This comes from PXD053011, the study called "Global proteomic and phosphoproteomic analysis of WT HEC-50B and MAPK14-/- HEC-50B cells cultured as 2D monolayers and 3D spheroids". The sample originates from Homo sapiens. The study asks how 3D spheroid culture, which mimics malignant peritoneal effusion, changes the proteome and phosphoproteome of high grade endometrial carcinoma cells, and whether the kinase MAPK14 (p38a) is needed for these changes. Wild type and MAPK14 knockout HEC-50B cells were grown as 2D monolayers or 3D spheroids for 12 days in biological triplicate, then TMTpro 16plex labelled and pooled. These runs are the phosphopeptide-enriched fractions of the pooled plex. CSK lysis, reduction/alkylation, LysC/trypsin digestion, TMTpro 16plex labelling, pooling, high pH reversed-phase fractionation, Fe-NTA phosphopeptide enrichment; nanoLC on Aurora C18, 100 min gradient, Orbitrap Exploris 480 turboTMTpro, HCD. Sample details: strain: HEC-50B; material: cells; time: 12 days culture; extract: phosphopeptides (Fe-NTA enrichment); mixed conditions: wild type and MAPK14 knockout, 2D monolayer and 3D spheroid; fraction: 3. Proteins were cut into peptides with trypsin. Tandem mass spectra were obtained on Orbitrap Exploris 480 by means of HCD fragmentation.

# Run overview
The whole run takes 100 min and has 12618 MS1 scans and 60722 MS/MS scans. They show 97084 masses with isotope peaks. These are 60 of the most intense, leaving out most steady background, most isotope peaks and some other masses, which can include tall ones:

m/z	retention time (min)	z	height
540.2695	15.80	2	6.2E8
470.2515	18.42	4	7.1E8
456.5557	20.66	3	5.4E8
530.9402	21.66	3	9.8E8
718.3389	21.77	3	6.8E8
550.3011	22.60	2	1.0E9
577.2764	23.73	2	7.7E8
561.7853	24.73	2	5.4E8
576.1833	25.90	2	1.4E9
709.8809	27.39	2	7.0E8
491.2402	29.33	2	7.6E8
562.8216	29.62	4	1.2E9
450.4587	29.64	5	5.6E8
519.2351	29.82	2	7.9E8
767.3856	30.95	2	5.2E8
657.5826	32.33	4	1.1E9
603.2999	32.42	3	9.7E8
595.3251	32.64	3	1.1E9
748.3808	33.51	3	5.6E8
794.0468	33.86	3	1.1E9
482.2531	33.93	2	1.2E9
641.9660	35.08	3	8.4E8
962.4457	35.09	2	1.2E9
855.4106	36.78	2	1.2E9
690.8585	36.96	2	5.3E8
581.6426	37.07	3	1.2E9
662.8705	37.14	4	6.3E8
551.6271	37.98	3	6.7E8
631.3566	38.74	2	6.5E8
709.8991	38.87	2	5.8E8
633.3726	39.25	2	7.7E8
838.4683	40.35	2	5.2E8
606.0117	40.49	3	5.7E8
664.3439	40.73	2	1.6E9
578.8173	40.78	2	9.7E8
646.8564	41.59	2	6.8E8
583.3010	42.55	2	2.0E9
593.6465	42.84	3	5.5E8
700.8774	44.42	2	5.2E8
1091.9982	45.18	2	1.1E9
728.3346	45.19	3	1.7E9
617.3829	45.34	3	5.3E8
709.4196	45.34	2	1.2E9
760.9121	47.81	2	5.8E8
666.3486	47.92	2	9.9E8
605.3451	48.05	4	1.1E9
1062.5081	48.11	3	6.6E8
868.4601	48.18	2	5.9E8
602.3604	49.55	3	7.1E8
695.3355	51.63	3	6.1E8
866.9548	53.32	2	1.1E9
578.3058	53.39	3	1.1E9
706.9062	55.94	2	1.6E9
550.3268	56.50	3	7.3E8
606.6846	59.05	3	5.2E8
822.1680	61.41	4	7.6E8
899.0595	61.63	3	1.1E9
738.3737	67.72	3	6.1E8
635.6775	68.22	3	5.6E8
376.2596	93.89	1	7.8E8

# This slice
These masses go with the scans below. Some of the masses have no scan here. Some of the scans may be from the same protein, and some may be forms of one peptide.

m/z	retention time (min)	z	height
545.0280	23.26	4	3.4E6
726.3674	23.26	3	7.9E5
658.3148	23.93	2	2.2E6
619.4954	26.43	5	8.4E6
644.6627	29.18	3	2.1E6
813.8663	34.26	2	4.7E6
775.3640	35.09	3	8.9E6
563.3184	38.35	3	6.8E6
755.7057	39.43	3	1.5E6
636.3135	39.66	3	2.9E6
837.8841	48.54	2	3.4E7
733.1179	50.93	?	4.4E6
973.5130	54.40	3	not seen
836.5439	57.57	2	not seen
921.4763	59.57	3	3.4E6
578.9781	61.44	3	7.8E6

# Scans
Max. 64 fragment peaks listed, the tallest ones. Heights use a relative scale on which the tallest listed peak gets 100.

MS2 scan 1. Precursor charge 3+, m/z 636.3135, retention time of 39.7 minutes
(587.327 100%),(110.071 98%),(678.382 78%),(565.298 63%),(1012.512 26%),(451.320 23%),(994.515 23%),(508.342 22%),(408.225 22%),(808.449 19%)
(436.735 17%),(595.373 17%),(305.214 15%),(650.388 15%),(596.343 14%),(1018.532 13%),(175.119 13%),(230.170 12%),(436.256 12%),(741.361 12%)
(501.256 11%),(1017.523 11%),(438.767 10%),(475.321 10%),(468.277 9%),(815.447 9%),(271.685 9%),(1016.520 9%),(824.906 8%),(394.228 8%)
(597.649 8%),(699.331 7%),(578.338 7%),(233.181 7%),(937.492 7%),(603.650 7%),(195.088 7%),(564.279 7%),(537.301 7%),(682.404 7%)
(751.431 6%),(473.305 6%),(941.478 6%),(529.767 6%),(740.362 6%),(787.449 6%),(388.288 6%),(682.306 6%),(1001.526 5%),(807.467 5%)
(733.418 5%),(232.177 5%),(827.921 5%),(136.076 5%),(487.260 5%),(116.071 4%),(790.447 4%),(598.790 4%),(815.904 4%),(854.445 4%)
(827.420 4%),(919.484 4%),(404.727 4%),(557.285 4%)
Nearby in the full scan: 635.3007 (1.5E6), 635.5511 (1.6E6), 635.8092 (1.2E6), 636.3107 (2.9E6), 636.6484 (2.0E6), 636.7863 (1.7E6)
Putative peptide: [+304.2071]-MELHGEGS[+79.9663]SSGK[+304.2071] - 98%
Source protein: Small ribosomal subunit protein eS1 (RPS3A, P61247)
Annotation: 110.071 is immonium H | 195.088 is HG internal | 305.214 is tag ion | 404.727 is y6-H3PO4^2 | 408.225 is b4^2 | 436.256 is b1 | 436.735 is b5^2 | 451.320 is y1 | 501.256 is b6^2 | 508.342 is y2 | 529.767 is b7^2 | 537.301 is a2 | 564.279 is b8-H3PO4^2 | 565.298 is b2 | 595.373 is y3 | 603.650 is p-H3PO4^3 | 650.388 is a3 | 678.382 is b3 | 682.404 is y4 | 751.431 is y5-H3PO4 | 787.449 is a4 | 808.449 is y6-H3PO4 | 815.447 is b4 | 854.445 is b5-H2O | 937.492 is y7-H3PO4 | 994.515 is y8-H3PO4

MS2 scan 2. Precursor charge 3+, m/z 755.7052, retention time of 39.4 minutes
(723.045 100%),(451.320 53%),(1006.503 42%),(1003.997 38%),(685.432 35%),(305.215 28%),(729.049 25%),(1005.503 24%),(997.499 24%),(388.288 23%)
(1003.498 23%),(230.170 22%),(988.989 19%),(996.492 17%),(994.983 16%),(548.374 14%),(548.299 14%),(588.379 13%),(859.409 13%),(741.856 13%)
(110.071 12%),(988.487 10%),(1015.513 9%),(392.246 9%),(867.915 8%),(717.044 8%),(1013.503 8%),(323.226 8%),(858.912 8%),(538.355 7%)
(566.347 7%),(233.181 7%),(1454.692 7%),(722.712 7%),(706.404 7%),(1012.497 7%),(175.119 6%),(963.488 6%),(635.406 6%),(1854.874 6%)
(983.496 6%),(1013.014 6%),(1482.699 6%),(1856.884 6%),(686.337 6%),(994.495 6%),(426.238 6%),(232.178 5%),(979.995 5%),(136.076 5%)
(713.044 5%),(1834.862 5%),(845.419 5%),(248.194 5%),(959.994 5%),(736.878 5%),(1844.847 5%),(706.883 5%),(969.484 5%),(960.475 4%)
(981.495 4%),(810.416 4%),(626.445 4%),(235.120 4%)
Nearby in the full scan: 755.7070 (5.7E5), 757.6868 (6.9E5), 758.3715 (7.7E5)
Putative peptide: [+304.2071]-SSS[+79.9663]FREMENQPHK[+304.2071] - 65%; else [+304.2071]-SS[+79.9663]SFREMENQPHK[+304.2071] - 30%
Source protein: Tyrosine-protein kinase ABL2 (ABL2, P42684)
Annotation (first sequence): 110.071 is immonium H | 305.215 is tag ion | 392.246 is b1 | 426.238 is b5-H3PO4^2 | 451.320 is y1 | 548.299 is b3-H3PO4 | 588.379 is y2 | 685.432 is y3 | 723.045 is p-H3PO4^3 | 736.878 is y9^2 | 741.856 is b10-H3PO4^2 | 810.416 is y10^2 | 858.912 is b12-H3PO4^2 | 859.409 is b12-H3PO4^2 iso1 | 1482.699 is b10-H3PO4

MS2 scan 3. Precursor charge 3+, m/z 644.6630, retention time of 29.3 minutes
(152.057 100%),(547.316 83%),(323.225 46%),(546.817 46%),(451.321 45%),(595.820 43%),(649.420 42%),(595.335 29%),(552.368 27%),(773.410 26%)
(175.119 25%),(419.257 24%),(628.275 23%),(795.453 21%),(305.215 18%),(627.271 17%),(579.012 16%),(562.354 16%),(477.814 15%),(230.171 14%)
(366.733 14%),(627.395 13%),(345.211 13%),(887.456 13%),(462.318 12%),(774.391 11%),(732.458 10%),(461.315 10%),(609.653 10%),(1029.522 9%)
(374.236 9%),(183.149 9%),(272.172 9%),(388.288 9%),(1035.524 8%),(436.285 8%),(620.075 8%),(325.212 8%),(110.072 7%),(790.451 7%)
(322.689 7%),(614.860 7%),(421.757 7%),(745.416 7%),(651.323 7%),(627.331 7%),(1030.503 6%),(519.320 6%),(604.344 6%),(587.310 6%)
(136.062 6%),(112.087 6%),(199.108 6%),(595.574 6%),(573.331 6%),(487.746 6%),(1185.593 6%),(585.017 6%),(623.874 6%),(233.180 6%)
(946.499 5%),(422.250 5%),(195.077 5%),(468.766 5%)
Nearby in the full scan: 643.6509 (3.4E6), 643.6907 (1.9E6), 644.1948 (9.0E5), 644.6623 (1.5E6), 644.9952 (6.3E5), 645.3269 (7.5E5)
Putative peptide: [+304.2071]-NQPENSQT[+79.9663]PTK[+304.2071] - 98%
Source protein: Cell division cycle protein 20 homolog (CDC20, Q12834)
Annotation: 305.215 is tag ion | 325.212 is y3^2 | 366.733 is y4-H3PO4^2 | 419.257 is b1 | 451.321 is y1 | 519.320 is a2 | 547.316 is b2 | 552.368 is y2 | 595.820 is y8-H3PO4^2 | 649.420 is y3 | 732.458 is y4-H3PO4 | 745.416 is a4 | 773.410 is b4 | 887.456 is b5 | 1185.593 is b8-H3PO4

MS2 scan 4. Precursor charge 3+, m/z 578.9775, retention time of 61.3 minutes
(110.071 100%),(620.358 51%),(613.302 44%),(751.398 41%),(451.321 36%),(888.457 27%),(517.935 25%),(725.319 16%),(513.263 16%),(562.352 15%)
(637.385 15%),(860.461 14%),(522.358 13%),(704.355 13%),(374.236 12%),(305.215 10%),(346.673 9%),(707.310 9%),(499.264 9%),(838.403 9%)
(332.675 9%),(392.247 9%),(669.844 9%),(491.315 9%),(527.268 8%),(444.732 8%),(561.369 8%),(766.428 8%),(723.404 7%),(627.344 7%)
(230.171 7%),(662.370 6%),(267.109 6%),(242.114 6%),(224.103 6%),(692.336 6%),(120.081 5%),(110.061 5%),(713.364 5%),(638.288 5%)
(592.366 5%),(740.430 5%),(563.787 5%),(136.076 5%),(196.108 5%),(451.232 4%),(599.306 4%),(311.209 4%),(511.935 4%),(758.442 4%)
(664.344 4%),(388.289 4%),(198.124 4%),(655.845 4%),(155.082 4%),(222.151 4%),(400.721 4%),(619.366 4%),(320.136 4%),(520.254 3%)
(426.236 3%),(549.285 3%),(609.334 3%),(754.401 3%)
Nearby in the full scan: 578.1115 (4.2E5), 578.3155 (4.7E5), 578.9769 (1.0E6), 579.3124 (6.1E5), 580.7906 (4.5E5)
Putative peptide: [+304.2071]-S[+79.9663]PSSLLEDAK[+304.2071] - 60%; else [+304.2071]-SPS[+79.9663]SLLEDAK[+304.2071] - 30%; else [+304.2071]-SPSS[+79.9663]LLEDAK[+304.2071] - 5%
Source protein: Tyrosine-protein kinase ABL2 (ABL2, P42684)
Annotation (first sequence): 305.215 is tag ion | 451.321 is y1 | 522.358 is y2 | 619.366 is y3-H2O | 620.358 is y3-NH3 | 637.385 is y3 | 638.288 is b3-H2O | 725.319 is b4-H2O | 758.442 is b5-H3PO4 | 766.428 is y4 | 838.403 is b5-H2O

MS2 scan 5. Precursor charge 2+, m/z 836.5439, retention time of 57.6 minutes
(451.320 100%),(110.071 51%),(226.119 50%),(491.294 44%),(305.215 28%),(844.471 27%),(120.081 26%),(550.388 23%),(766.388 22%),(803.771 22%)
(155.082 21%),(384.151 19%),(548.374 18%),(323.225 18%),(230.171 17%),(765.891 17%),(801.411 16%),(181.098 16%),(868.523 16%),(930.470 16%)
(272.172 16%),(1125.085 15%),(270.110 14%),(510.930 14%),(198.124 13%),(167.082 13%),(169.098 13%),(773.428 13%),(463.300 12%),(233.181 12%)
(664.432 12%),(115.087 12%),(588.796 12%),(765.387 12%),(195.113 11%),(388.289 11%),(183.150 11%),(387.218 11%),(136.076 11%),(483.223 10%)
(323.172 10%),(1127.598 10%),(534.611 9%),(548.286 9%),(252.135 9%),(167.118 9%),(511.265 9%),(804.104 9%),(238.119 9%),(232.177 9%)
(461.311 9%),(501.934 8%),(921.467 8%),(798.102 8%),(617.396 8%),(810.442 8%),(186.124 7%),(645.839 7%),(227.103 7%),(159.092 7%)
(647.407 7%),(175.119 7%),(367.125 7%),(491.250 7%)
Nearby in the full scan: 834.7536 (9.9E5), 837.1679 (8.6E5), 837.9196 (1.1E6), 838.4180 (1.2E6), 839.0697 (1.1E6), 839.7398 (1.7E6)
Putative peptide: unassigned

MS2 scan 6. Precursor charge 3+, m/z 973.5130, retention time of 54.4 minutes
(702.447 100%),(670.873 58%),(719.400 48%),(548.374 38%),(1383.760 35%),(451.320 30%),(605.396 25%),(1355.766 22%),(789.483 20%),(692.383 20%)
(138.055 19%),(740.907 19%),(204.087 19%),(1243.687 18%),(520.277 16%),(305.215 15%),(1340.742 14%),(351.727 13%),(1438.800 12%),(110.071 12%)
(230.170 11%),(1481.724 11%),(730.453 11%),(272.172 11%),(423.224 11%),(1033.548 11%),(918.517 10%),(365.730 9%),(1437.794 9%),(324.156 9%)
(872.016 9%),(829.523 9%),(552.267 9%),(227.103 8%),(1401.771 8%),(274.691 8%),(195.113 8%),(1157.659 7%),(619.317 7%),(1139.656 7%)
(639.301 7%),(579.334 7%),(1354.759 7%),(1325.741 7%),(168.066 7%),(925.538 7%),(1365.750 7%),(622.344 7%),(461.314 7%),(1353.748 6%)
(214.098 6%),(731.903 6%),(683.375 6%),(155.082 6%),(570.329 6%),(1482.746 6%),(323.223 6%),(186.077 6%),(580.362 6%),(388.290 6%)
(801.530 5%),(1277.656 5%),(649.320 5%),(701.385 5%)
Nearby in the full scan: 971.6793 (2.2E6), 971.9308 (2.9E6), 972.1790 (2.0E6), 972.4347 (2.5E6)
Putative peptide: [+304.2071]-RLSS[+79.9663]VSGPSPEPPPLDESPGPK[+304.2071] - 40%; else [+304.2071]-RLS[+79.9663]SVSGPSPEPPPLDESPGPK[+304.2071] - 30%; else [+304.2071]-RLSSVSGPS[+79.9663]PEPPPLDESPGPK[+304.2071] - 25%
Source protein: Caskin-2 (CASKIN2, Q8WXE0)
Annotation (first sequence): 155.082 is GP internal | 195.113 is PP internal | 227.103 is PE internal | 274.691 is y2^2 | 305.215 is tag ion | 324.156 is PEP internal | 351.727 is y4^2 | 365.730 is b4-H3PO4^2 | 423.224 is PPLD internal | 451.320 is y1 | 461.314 is b1 | 520.277 is PPPLD internal | 548.374 is y2 | 552.267 is PPLDE internal | 579.334 is b9-H3PO4^2 | 605.396 is y3 | 619.317 is b9-H2O^2 | 622.344 is y9^2 | 639.301 is PPLDES internal | 649.320 is PPPLDE internal | 670.873 is y10^2 | 692.383 is b11-H3PO4^2 | 702.447 is y4 | 719.400 is y11^2 | 730.453 is b4-H3PO4 | 740.907 is b12-H3PO4^2 | 789.483 is y5 | 829.523 is b5-H3PO4 | 918.517 is y6 | 1033.548 is y7 | 1157.659 is b9-H3PO4 | 1243.687 is y9 | 1340.742 is y10 | 1383.760 is b11-H3PO4 | 1437.794 is y11 | 1438.800 is y11 iso1 | 1481.724 is b11

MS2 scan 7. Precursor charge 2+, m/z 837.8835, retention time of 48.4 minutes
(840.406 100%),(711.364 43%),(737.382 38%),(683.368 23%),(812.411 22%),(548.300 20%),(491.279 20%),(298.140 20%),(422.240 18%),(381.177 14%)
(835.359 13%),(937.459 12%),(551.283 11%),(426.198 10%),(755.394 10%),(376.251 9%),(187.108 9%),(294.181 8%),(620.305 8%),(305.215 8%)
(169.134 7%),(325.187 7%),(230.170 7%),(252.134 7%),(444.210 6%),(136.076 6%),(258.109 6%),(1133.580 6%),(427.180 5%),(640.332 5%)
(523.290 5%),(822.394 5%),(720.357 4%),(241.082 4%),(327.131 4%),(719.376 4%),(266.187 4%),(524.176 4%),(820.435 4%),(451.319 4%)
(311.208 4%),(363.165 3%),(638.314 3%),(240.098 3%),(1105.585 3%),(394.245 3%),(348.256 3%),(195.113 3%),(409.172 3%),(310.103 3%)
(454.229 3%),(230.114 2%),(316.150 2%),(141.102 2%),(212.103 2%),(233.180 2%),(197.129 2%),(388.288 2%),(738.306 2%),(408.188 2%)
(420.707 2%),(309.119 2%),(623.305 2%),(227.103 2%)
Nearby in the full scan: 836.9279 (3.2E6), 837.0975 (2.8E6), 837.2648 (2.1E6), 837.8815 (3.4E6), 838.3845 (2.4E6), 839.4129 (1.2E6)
Putative peptide: [+304.2071]-ADGYEPPVQES[+79.9663]V - 99%
Source protein: Small ribosomal subunit protein eS1 (RPS3A, P61247)
Annotation: 136.076 is immonium Y | 169.134 is PV-CO internal | 187.108 is y2-H3PO4 | 195.113 is PP internal | 197.129 is PV internal | 227.103 is EP internal | 230.114 is QE-CO internal | 240.098 is QE-H2O internal | 258.109 is QE internal | 294.181 is PPV internal | 305.215 is tag ion | 316.150 is y3-H3PO4 | 325.187 is PVQ internal | 348.256 is a1 | 376.251 is b1 | 422.240 is PPVQ internal | 444.210 is y4-H3PO4 | 454.229 is PVQE internal | 491.279 is b2 | 524.176 is y4-H2O | 548.300 is b3 | 551.283 is PPVQE internal | 640.332 is y6-H3PO4 | 683.368 is a4 | 711.364 is b4 | 737.382 is y7-H3PO4 | 738.306 is y6 | 812.411 is a5 | 822.394 is b5-H2O | 835.359 is y7 | 840.406 is b5 | 937.459 is b6 | 1105.585 is a8 | 1133.580 is b8

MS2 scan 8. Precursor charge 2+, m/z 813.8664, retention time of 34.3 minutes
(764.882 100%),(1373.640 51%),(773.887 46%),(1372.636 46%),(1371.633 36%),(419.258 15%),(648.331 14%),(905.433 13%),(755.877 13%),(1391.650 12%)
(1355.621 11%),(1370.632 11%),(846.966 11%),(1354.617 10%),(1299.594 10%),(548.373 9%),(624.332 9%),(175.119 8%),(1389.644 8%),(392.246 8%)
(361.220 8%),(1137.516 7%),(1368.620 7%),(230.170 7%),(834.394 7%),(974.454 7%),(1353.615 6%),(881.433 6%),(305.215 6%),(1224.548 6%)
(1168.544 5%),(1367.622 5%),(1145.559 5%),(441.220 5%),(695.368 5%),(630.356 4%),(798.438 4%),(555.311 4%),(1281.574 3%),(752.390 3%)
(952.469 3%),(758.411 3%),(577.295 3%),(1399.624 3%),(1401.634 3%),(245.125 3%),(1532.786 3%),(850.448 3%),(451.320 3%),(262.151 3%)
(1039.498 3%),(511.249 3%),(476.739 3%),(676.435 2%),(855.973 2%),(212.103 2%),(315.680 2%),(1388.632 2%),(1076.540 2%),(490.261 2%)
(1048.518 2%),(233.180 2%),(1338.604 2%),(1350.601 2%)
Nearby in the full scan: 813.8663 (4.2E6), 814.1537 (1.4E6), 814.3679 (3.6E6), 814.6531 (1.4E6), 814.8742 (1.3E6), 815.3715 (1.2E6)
Putative peptide: [+304.2071]-SYS[+79.9663]AGEASEVSR - 90%
Source protein: E3 ubiquitin-protein ligase HECW1 (HECW1, Q76N89)
Annotation: 175.119 is y1 | 245.125 is y2-NH3 | 262.151 is y2 | 305.215 is tag ion | 361.220 is y3 | 392.246 is b1 | 490.261 is y4 | 555.311 is b2 | 577.295 is y5 | 624.332 is b3-H3PO4 | 648.331 is y6 | 695.368 is b4-H3PO4 | 752.390 is b5-H3PO4 | 764.882 is p-H3PO4^2 | 834.394 is y8 | 881.433 is b6-H3PO4 | 905.433 is y9 | 952.469 is b7-H3PO4 | 974.454 is y10-H3PO4 | 1039.498 is b8-H3PO4 | 1137.516 is y11-H3PO4 | 1168.544 is b9-H3PO4

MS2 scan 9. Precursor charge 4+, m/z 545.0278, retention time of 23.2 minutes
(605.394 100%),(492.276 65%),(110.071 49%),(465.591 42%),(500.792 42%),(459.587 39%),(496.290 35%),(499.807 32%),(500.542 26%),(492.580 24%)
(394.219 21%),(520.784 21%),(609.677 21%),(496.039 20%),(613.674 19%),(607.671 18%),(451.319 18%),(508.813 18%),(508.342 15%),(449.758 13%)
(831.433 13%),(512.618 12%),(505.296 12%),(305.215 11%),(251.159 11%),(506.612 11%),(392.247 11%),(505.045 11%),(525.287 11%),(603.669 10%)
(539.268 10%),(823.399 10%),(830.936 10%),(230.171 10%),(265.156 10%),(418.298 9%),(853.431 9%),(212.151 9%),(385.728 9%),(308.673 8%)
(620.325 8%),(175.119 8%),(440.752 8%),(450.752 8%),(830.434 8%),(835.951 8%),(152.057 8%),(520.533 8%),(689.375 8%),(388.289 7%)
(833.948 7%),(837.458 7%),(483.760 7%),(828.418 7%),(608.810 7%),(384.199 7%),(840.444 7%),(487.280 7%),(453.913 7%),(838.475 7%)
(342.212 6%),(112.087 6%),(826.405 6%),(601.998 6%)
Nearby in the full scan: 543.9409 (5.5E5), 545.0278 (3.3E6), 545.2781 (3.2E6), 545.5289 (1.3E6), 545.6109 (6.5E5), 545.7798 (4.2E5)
Putative peptide: [+304.2071]-SHSAGRT[+79.9663]PGRT[+79.9663]PGK[+304.2071] - 98%
Source protein: Cell division cycle protein 20 homolog (CDC20, Q12834)
Annotation: 110.071 is immonium H | 112.087 is immonium R-NH3 | 265.156 is b2^2 | 305.215 is tag ion | 308.673 is b3^2 | 392.247 is b1 | 450.752 is b6^2 | 451.319 is y1 | 492.276 is b7-H3PO4^2 | 499.807 is y7-H3PO4^2 | 508.342 is y2 | 520.533 is p-H3PO4^4 | 605.394 is y3

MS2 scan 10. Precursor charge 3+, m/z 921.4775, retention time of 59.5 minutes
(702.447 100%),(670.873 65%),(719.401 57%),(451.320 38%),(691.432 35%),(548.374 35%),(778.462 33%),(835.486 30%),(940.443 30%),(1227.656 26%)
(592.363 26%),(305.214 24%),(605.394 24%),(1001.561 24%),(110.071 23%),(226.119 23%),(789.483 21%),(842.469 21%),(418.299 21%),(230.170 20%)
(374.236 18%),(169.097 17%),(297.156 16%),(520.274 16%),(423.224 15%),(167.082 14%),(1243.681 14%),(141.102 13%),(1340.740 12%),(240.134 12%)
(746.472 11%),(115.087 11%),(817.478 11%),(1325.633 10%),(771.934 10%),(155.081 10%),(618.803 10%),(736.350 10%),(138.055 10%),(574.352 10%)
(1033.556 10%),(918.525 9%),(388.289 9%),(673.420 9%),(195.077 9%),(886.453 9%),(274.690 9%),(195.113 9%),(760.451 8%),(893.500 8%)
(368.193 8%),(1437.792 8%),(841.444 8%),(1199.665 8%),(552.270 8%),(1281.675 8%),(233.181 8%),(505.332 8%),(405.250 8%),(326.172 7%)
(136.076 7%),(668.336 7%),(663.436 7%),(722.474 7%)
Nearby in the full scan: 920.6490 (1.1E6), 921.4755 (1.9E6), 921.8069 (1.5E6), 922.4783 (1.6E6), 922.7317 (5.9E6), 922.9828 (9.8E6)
Putative peptide: [+304.2071]-LSSVSGPS[+79.9663]PEPPPLDESPGPK[+304.2071] - 99%
Source protein: Caskin-2 (CASKIN2, Q8WXE0)
Annotation: 155.081 is GP internal | 195.113 is PP internal | 274.690 is y2^2 | 305.214 is tag ion | 326.172 is PLD internal | 405.250 is PPPL internal | 418.299 is b1 | 423.224 is PPLD internal | 451.320 is y1 | 505.332 is b2 | 520.274 is PPPLD internal | 548.374 is y2 | 552.270 is PPLDE internal | 574.352 is b3-H2O | 592.363 is b3 | 605.394 is y3 | 663.436 is a4 | 670.873 is y10^2 | 673.420 is b4-H2O | 691.432 is b4 | 702.447 is y4 | 719.401 is y11^2 | 760.451 is b5-H2O | 778.462 is b5 | 789.483 is y5 | 817.478 is b6-H2O | 835.486 is b6 | 918.525 is y6 | 1001.561 is b8-H3PO4 | 1033.556 is y7 | 1227.656 is b10-H3PO4 | 1243.681 is y9 | 1325.633 is b10 | 1340.740 is y10 | 1437.792 is y11

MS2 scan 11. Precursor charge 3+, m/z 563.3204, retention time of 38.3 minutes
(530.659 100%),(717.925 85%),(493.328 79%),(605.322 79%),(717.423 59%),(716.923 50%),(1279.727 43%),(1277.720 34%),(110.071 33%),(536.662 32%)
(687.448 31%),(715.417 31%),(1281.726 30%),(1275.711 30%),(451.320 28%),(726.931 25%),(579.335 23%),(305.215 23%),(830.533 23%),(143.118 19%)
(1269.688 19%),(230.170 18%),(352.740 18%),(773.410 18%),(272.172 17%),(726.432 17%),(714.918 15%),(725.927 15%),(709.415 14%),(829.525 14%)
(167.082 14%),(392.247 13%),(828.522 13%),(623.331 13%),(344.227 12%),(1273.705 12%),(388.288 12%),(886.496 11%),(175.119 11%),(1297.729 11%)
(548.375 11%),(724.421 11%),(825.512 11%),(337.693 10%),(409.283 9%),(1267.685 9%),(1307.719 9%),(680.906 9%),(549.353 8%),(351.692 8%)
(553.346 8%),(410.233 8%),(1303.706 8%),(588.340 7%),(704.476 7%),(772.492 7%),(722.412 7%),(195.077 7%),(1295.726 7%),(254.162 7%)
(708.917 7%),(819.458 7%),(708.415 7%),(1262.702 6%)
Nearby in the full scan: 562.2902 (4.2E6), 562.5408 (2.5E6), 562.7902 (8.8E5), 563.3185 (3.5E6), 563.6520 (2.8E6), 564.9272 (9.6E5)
Putative peptide: [+304.2071]-SSGS[+79.9663]PALPRK[+304.2071] - 90%; else [+304.2071]-SS[+79.9663]GSPALPRK[+304.2071] - 10%
Source protein: Tyrosine-protein kinase ABL2 (ABL2, P42684)
Annotation (first sequence): 305.215 is tag ion | 344.227 is y3-NH3^2 | 352.740 is y3^2 | 392.247 is b1 | 409.283 is y4^2 | 451.320 is y1 | 493.328 is y6^2 | 530.659 is p-H3PO4^3 | 605.322 is b4-H3PO4 | 687.448 is y3-NH3 | 704.476 is y3 | 773.410 is b6-H3PO4 | 886.496 is b7-H3PO4

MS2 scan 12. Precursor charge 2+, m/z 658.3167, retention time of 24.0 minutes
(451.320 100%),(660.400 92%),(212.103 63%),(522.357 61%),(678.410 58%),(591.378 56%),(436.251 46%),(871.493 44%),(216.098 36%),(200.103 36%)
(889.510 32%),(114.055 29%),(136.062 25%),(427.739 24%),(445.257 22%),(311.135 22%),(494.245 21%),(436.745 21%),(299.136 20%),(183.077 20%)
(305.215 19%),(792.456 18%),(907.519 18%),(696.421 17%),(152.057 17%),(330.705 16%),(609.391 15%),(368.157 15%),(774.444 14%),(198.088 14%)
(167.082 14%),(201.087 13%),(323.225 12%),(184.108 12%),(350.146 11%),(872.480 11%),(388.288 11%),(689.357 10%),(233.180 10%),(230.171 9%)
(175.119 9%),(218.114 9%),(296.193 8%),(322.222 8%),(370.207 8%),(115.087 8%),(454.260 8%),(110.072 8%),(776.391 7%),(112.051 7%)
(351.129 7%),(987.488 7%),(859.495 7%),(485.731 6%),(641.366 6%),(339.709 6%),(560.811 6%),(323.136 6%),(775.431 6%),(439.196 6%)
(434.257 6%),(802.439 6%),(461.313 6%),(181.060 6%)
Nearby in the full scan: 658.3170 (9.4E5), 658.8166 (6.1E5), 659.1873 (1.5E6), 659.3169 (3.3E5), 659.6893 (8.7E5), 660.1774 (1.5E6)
Putative peptide: [+42.0106]-ASQPNSS[+79.9663]AK[+304.2071] - 90%; else [+42.0106]-ASQPNS[+79.9663]SAK[+304.2071] - 5%
Source protein: Kinesin-like protein KIF11 (KIF11, P52732)
Annotation (first sequence): 114.055 is b1 | 183.077 is b2-H2O | 201.087 is b2 | 299.136 is PNS internal | 305.215 is tag ion | 311.135 is b3-H2O | 339.709 is y4-H3PO4^2 | 445.257 is y6-H3PO4^2 | 451.320 is y1 | 485.731 is y6-NH3^2 | 494.245 is y6^2 | 522.357 is y2 | 591.378 is y3-H3PO4 | 678.410 is y4-H3PO4 | 689.357 is y3 | 776.391 is y4 | 792.456 is y5-H3PO4 | 889.510 is y6-H3PO4 | 987.488 is y6

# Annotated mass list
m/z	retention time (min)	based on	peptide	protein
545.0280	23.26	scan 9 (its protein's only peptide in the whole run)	[+304.2071]-SHSAGRT[+79.9663]PGRT[+79.9663]PGK[+304.2071]	CDC20 (rests on one peptide)
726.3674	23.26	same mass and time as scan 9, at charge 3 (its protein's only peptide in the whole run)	[+304.2071]-SHSAGRT[+79.9663]PGRT[+79.9663]PGK[+304.2071]	CDC20 (rests on one peptide)
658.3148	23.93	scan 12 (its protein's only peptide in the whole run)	[+42.0106]-ASQPNSS[+79.9663]AK[+304.2071] (site uncertain)	KIF11 (rests on one peptide)
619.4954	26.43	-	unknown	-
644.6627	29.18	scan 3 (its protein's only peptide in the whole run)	[+304.2071]-NQPENSQT[+79.9663]PTK[+304.2071]	CDC20 (rests on one peptide)
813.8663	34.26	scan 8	[+304.2071]-SYS[+79.9663]AGEASEVSR	HECW1
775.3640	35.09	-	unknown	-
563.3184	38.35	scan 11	[+304.2071]-SSGS[+79.9663]PALPRK[+304.2071] (site uncertain)	ABL2
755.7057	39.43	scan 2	[+304.2071]-SSS[+79.9663]FREMENQPHK[+304.2071] (site uncertain)	ABL2
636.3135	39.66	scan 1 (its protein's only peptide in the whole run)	[+304.2071]-MELHGEGS[+79.9663]SSGK[+304.2071]	RPS3A (rests on one peptide)
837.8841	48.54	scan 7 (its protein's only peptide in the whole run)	[+304.2071]-ADGYEPPVQES[+79.9663]V	RPS3A (rests on one peptide)
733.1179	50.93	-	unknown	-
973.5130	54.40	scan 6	[+304.2071]-RLSS[+79.9663]VSGPSPEPPPLDESPGPK[+304.2071] (site uncertain)	CASKIN2
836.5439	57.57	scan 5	unknown	-
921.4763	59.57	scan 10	[+304.2071]-LSSVSGPS[+79.9663]PEPPPLDESPGPK[+304.2071]	CASKIN2
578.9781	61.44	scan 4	[+304.2071]-S[+79.9663]PSSLLEDAK[+304.2071] (site uncertain)	ABL2

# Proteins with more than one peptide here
- Scans 1 and 7: 2 peptides of Small ribosomal subunit protein eS1 (RPS3A, P61247). These scans cover residues 229-240 and 253-264 of its 264 residues.
- Scans 2, 4 and 11: 3 peptides of Tyrosine-protein kinase ABL2 (ABL2, P42684). These scans cover residues 617-626, 631-640 and 669-681 of its 1182 residues.
- Scans 3 and 9: 2 peptides of Cell division cycle protein 20 homolog (CDC20, Q12834). These scans cover residues 49-62 and 99-109 of its 499 residues.
- Scans 6 and 10: 2 peptides of Caskin-2 (CASKIN2, Q8WXE0). These scans cover residues 875-896 of its 1202 residues.